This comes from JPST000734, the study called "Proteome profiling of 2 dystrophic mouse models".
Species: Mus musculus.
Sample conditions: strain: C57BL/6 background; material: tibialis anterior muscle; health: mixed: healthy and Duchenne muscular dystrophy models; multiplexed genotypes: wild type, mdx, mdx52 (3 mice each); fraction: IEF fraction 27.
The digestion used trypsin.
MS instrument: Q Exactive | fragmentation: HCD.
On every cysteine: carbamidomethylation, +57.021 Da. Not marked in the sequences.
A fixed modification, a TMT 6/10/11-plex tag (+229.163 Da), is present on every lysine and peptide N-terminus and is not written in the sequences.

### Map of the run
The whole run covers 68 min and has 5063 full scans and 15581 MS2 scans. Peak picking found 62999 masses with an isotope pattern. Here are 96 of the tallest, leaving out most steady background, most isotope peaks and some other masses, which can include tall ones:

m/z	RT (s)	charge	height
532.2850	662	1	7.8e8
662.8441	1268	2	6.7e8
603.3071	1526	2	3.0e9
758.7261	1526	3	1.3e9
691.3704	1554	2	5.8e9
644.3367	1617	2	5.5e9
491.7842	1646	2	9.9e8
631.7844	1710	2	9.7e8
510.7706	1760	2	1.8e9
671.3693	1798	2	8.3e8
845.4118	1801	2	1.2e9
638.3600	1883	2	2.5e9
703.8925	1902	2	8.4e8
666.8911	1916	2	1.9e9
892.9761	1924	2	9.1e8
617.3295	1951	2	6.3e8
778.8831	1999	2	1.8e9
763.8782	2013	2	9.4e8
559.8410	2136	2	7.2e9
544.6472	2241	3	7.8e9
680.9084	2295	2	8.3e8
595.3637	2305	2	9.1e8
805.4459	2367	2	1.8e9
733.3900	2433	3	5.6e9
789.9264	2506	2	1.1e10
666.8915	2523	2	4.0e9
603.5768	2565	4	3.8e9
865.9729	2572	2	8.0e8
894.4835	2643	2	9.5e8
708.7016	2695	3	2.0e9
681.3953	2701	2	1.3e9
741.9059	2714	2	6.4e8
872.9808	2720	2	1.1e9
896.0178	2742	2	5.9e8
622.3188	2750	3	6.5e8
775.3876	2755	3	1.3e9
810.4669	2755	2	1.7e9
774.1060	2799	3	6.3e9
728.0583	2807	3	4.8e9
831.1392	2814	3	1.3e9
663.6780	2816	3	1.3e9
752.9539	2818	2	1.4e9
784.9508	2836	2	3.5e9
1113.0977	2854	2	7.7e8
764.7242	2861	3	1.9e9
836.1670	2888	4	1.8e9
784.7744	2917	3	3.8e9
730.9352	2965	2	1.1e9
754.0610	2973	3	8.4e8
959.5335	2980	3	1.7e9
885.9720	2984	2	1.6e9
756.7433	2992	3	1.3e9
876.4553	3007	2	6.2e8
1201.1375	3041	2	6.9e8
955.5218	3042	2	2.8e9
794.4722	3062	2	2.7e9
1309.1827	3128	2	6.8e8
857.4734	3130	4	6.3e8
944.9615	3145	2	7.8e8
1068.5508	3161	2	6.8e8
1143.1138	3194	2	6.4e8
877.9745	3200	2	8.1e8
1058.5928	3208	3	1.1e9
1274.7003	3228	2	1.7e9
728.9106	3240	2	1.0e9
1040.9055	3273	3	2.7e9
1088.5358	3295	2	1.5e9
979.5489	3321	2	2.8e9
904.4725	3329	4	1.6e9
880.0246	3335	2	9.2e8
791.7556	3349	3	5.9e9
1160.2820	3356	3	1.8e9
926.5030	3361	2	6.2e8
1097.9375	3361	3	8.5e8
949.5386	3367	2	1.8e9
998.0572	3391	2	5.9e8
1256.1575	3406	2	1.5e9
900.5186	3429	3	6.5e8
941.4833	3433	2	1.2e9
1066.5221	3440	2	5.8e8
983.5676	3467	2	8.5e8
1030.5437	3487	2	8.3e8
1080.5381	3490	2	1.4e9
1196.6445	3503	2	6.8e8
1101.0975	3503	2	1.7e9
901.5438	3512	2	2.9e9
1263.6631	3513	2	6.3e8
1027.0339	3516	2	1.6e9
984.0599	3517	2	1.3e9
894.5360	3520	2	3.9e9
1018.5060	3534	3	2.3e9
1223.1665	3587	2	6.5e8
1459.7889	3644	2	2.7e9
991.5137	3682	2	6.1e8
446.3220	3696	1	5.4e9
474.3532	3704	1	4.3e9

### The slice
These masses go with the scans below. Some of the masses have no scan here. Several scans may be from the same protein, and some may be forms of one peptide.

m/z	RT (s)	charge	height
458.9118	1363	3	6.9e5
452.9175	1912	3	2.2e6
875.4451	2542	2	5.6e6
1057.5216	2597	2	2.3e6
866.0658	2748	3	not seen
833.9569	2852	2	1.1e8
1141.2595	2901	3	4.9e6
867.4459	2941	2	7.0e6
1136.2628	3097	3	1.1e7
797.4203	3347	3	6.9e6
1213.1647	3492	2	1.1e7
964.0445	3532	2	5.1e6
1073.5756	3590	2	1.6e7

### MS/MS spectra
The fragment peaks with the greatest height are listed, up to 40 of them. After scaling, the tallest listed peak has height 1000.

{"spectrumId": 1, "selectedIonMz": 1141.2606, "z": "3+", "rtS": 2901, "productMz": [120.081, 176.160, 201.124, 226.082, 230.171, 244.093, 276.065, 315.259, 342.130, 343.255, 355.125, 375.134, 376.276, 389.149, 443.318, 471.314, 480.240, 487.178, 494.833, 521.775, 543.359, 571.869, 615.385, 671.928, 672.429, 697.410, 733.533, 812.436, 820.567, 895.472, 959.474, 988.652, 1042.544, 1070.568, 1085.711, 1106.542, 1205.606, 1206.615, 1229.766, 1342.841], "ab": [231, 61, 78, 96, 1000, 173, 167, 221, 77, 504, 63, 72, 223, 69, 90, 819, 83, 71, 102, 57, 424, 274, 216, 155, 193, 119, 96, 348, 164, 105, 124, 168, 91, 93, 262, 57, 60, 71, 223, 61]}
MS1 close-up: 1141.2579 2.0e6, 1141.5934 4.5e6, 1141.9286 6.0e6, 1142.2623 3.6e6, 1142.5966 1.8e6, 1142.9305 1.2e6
Rank 1: IQPEDM(+15.99)FVCDINEQDISGPPASKK
How sure: high
Assigned peaks:
y1 376.276
y2 733.533
y3 820.567
y5 988.652
y5++ 494.833
y6 1085.711
y6++ 543.359
y7++ 571.869
y8 1229.766
y8++ 615.385
y9 1342.841
y9++ 671.928
b1 343.255
b2 471.314
b4 697.410
b5 812.436
b6 959.474
b7 1106.542
b8 1205.606
b6-CH4SO 895.472
b7-CH4SO 1042.544
a1 315.259
a2 443.318
internal IS 201.124
internal NE-H2O 226.082
internal NE 244.093
internal CD 276.065
internal PED 342.130
internal VCD 375.134
internal CDI 389.149
internal NEQD 487.178
imm F 120.081
cleaved tag 230.171
y9++ isotope 672.429
b8 isotope 1206.615

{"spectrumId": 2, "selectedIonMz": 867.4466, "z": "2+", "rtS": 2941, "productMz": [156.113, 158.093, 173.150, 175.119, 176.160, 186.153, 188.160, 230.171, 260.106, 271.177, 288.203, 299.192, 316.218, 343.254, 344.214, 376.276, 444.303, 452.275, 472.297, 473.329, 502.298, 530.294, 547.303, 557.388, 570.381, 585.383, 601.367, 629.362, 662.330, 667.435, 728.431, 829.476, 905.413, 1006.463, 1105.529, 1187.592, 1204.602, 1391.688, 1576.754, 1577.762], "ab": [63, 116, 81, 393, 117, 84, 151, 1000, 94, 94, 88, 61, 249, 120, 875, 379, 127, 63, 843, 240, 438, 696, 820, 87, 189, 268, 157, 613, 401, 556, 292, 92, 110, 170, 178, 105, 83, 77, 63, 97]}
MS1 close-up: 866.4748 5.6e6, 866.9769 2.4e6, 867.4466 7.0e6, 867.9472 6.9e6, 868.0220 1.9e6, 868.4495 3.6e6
Rank 1: NWVVTGADDMQIR
How sure: high
Assigned peaks:
y1 175.119
y2 288.203
y4 547.303
y5 662.330
y8 905.413
y9 1006.463
y10 1105.529
y11 1204.602
b1 344.214
b2 530.294
b3 629.362
b4 728.431
b5 829.476
b9 1187.592
y1-NH3 158.093
y2-NH3 271.177
a1 316.218
a2 502.298
a3 601.367
internal MQ 260.106
cleaved tag 230.171

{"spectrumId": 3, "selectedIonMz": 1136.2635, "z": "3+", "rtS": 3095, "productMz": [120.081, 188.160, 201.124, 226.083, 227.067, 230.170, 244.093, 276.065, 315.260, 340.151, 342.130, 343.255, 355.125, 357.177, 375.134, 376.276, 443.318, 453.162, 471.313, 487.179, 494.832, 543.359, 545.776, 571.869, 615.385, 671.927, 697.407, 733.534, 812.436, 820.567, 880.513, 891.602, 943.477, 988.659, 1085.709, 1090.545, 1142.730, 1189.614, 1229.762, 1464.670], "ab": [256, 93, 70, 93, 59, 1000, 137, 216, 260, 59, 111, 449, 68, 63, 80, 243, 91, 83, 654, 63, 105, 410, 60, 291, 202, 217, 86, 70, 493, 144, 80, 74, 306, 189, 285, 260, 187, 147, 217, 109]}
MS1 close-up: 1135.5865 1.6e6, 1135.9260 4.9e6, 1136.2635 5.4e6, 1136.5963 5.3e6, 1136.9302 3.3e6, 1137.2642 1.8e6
Rank 1: IQPEDMFVCDINEQDISGPPASKK selected as M+1
How sure: high
Assigned peaks:
y1 376.276
y2 733.534
y3 820.567
y4 891.602
y5 988.659
y5++ 494.832
y6 1085.709
y6++ 543.359
y7 1142.730
y7++ 571.869
y8 1229.762
y8++ 615.385
y9++ 671.927
b1 343.255
b2 471.313
b4 697.407
b5 812.436
b6 943.477
b7 1090.545
b8 1189.614
b10 1464.670
a1 315.260
a2 443.318
internal IS 201.124
internal NE-H2O 226.083
internal NE 244.093
internal CD 276.065
internal PED 342.130
internal INE 357.177
internal VCD 375.134
internal NEQD 487.179
imm F 120.081
cleaved tag 230.170

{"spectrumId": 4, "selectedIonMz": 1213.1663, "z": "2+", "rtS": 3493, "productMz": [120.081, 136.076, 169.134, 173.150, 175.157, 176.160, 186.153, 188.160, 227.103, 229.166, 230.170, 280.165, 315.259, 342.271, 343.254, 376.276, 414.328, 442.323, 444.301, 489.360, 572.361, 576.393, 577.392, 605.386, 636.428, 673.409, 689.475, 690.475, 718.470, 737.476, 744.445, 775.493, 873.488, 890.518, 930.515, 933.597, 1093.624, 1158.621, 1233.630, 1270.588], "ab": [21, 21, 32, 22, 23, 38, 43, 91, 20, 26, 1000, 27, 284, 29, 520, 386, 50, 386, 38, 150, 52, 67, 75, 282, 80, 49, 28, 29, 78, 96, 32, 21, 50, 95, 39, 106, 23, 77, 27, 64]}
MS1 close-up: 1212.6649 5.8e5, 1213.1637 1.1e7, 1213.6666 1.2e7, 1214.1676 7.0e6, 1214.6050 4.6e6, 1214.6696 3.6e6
Rank 1: IVYIGDGGNDVCPVTFLK
How sure: high
Assigned peaks:
y1 376.276
y2 489.360
y3 636.428
y4 737.476
y6 933.597
y7 1093.624
b1 343.254
b2 442.323
b3 605.386
b4 718.470
b5 775.493
b6 890.518
b10 1233.630
a1 315.259
a2 414.328
a3 577.392
a4 690.475
imm F 120.081
imm Y 136.076
cleaved tag 230.170

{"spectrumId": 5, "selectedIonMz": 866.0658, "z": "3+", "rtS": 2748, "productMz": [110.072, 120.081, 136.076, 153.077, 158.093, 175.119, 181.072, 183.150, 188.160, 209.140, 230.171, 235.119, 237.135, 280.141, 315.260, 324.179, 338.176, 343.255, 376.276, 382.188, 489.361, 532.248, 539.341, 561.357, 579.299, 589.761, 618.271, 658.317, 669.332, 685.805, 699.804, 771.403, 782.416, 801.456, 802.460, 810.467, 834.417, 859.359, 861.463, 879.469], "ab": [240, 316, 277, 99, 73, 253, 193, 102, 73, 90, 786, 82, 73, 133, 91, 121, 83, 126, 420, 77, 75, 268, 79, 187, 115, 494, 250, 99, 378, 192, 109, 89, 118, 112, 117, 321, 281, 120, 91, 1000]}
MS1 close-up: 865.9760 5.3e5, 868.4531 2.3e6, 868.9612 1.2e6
Rank 1: RCELCDDGYFGDPLGSN(-17.03)GPVR
How sure: very low
Assigned peaks:
y1 175.119
y7 669.332
y8 782.416
y9 879.469
b3++ 338.176
b6++ 532.248
b7++ 589.761
b8++ 618.271
b9++ 699.804
b12++ 859.359
y1-NH3 158.093
y9-H2O 861.463
b3-NH3 658.317
b4-NH3 771.403
imm F 120.081
imm Y 136.076
cleaved tag 230.171

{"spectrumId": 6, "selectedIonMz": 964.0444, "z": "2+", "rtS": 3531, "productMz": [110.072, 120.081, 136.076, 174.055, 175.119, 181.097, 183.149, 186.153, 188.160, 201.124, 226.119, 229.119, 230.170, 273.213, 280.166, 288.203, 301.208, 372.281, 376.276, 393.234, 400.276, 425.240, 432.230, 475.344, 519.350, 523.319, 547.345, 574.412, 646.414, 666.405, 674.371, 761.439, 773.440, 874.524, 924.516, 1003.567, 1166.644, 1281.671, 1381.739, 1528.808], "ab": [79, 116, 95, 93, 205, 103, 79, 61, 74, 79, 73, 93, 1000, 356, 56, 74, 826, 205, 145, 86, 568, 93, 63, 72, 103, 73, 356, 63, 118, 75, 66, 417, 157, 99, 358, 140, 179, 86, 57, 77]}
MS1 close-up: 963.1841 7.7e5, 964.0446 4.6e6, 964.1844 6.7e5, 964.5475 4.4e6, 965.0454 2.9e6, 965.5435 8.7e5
Rank 1: AVFVDLEPTVID(-18.01)EIR
How sure: medium
Close rivals: AVFVDLEPT(-18.01)VIDEIR [very low]; AVFVDLEPTVIDE(-18.01)IR [very low]
Positional isomers that this scan does not fully resolve.
Assigned peaks (first sequence):
y1 175.119
y2 288.203
y8 924.516
y10 1166.644
y11 1281.671
b1 301.208
b2 400.276
b3 547.345
b4 646.414
b5 761.439
b6 874.524
b7 1003.567
a1 273.213
a2 372.281
a3 519.350
internal TV 201.124
internal DL 229.119
imm F 120.081
cleaved tag 230.170

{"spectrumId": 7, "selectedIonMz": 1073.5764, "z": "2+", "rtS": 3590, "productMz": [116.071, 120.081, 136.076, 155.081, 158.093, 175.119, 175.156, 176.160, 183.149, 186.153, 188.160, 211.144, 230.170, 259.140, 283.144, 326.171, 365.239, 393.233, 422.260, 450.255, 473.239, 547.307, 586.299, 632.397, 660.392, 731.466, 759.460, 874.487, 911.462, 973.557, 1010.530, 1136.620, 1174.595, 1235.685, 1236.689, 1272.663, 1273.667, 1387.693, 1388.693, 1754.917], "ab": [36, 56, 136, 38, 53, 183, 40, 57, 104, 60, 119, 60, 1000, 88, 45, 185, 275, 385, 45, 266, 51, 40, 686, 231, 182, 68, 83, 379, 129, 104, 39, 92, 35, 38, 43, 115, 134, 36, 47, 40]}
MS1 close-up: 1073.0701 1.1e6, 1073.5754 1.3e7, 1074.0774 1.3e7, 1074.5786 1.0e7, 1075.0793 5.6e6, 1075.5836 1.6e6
Rank 1: YGPIVDVYVPLDFYTR
How sure: high
Assigned peaks:
y1 175.119
y4 586.299
y7 911.462
y8 1010.530
y10 1272.663
y11 1387.693
b1 393.233
b2 450.255
b3 547.307
b4 660.392
b5 759.460
b6 874.487
b7 973.557
b8 1136.620
b9 1235.685
y1-NH3 158.093
y2-NH3 259.140
a1 365.239
a2 422.260
a4 632.397
a5 731.466
internal GP 155.081
internal PI-CO 183.149
internal PI 211.144
internal PLD 326.171
internal PLDF 473.239
imm F 120.081
imm Y 136.076
cleaved tag 230.170
b9 isotope 1236.689
y10 isotope 1273.667
y11 isotope 1388.693

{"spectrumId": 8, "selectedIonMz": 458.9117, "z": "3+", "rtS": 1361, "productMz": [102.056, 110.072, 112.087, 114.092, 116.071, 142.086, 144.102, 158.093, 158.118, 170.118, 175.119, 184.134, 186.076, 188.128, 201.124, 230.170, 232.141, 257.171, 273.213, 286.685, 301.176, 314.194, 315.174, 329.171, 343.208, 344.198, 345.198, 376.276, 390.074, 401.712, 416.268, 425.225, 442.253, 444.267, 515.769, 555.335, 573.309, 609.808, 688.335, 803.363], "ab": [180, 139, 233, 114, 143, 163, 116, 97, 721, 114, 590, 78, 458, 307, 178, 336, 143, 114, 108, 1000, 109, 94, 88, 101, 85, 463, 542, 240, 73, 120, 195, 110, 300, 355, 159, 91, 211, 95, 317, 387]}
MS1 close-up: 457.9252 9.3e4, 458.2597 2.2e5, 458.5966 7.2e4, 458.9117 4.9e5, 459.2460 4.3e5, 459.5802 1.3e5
Rank 1: DVEDDLQRR
How sure: high
Assigned peaks:
y1 175.119
y4++ 286.685
y5++ 344.198
y6++ 401.712
y8++ 515.769
b1 345.198
b2 444.267
b3 573.309
b4 688.335
b5 803.363
y1-NH3 158.093
y2-NH3 314.194
y3-NH3 442.253
y4-NH3 555.335
a2 416.268
imm E 102.056
imm R-NH3 112.087
cleaved tag 230.170

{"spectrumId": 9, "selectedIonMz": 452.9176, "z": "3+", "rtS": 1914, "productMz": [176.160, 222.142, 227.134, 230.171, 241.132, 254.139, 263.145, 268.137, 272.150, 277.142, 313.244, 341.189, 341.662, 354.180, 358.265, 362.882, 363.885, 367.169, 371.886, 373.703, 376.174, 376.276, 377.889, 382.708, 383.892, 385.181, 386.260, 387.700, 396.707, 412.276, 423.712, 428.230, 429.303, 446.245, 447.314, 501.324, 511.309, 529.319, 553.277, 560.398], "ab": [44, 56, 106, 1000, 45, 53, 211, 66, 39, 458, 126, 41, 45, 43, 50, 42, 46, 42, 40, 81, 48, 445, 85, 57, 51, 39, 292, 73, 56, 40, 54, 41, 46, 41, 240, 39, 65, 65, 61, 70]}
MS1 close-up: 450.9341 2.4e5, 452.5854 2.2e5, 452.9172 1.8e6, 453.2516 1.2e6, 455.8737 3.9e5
Rank 1: unassigned

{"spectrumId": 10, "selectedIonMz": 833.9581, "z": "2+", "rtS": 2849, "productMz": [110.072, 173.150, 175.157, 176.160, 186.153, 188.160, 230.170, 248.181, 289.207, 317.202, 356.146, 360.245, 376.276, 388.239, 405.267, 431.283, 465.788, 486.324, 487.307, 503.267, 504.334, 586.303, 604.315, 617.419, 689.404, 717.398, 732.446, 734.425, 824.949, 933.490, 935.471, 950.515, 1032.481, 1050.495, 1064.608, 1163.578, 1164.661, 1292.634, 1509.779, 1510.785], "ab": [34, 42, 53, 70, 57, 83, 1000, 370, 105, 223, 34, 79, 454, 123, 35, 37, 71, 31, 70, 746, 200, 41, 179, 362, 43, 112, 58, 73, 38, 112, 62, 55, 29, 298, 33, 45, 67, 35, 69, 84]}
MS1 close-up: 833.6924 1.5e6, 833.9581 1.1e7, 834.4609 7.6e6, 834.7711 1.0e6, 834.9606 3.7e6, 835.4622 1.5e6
Rank 1: SADTLW(+31.99)DIQK
How sure: fairly high
Assigned peaks:
y1 376.276
y2 504.334
y3 617.419
y4 732.446
y5 950.515
b1 317.202
b2 388.239
b3 503.267
b4 604.315
b5 717.398
b6 935.471
b7 1050.495
b8 1163.578
y2-H2O 486.324
y2-NH3 487.307
y5-NH3 933.490
b4-H2O 586.303
b7-H2O 1032.481
a1 289.207
a2 360.245
a5 689.404
prec-H2O++ 824.949
cleaved tag 230.170

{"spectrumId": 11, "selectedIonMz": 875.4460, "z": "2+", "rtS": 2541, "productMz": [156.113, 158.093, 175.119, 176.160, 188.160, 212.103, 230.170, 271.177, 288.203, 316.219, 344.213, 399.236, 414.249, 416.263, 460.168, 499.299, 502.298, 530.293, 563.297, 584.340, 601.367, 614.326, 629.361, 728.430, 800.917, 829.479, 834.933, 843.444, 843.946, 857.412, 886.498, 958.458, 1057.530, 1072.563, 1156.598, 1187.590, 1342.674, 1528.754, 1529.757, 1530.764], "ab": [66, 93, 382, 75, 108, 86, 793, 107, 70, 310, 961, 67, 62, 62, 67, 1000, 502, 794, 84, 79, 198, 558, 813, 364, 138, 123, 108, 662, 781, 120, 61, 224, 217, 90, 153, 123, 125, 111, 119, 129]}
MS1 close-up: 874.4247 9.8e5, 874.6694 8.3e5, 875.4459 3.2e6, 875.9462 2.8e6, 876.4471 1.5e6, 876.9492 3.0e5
Against scan 2, the neutral mass is about 16.00 Da heavier. Recurring here: that scan's b1, b2, b3, b4, b5, b9, y1 and y2. Shifted by that mass: scan 2's y4 to 563.297.
Rank 1: NWVVTGADDM(+15.99)QIR
How sure: high
Assigned peaks:
y1 175.119
y2 288.203
y3 416.263
y4 563.297
b1 344.213
b2 530.293
b3 629.361
b4 728.430
b5 829.479
b6 886.498
b8 1072.563
b9 1187.590
y1-NH3 158.093
y2-NH3 271.177
y3-NH3 399.236
y4-CH4SO 499.299
y5-CH4SO 614.326
y8-CH4SO 857.412
y9-CH4SO 958.458
y10-CH4SO 1057.530
y11-CH4SO 1156.598
y12-CH4SO 1342.674
a1 316.219
a2 502.298
a3 601.367
prec-CH4SO++ 843.444
cleaved tag 230.170
prec-CH4SO++ isotope 843.946

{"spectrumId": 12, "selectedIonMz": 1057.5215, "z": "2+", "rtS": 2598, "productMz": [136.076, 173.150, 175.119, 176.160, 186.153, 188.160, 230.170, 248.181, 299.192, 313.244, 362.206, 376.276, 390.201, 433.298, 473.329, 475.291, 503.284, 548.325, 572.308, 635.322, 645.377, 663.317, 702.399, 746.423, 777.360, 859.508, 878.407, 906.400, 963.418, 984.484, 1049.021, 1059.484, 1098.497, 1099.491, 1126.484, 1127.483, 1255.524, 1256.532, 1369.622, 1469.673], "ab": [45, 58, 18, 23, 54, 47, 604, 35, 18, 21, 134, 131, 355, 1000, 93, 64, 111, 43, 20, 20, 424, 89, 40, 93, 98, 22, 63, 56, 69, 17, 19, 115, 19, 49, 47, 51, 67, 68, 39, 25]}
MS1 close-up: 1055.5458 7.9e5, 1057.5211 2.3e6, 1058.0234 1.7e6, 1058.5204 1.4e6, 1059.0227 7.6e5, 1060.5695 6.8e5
Rank 1: CLCNEGYELTPDGK
How sure: high
Assigned peaks:
y1 376.276
y2 433.298
y3 548.325
y4 645.377
y5 746.423
y6 859.508
b1 390.201
b2 503.284
b3 663.317
b4 777.360
b5 906.400
b6 963.418
b7 1126.484
b8 1255.524
b10 1469.673
a1 362.206
a2 475.291
a3 635.322
a5 878.407
a7 1098.497
imm Y 136.076
cleaved tag 230.170
b7 isotope 1127.483
b8 isotope 1256.532

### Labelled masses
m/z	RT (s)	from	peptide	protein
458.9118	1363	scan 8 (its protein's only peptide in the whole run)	DVEDDLQRR	Naa35 (rests on one peptide)
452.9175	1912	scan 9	unknown	-
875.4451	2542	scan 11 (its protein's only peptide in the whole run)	NWVVTGADDM(+15.99)QIR	Copb2 (rests on one peptide)
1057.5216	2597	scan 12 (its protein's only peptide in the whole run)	CLCNEGYELTPDGK	Fbn2 (rests on one peptide)
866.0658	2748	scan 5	RCELCDDGYFGDPLGSN(-17.03)GPVR (only a guess)	Lamc1, if the peptide is right
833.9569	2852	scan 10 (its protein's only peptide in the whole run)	SADTLW(+31.99)DIQK	Ldhb (rests on one peptide)
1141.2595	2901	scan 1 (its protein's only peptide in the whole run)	IQPEDM(+15.99)FVCDINEQDISGPPASKK	Apip (rests on one peptide)
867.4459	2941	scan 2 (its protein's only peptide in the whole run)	NWVVTGADDMQIR	Copb2 (rests on one peptide)
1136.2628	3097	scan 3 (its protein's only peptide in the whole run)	IQPEDMFVCDINEQDISGPPASKK selected as M+1	Apip (rests on one peptide)
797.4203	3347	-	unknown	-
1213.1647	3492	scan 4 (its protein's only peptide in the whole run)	IVYIGDGGNDVCPVTFLK	Phospho2 (rests on one peptide)
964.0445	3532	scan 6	AVFVDLEPTVID(-18.01)EIR (site uncertain)	Tuba4a
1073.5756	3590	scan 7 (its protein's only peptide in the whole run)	YGPIVDVYVPLDFYTR	Srsf10 (rests on one peptide)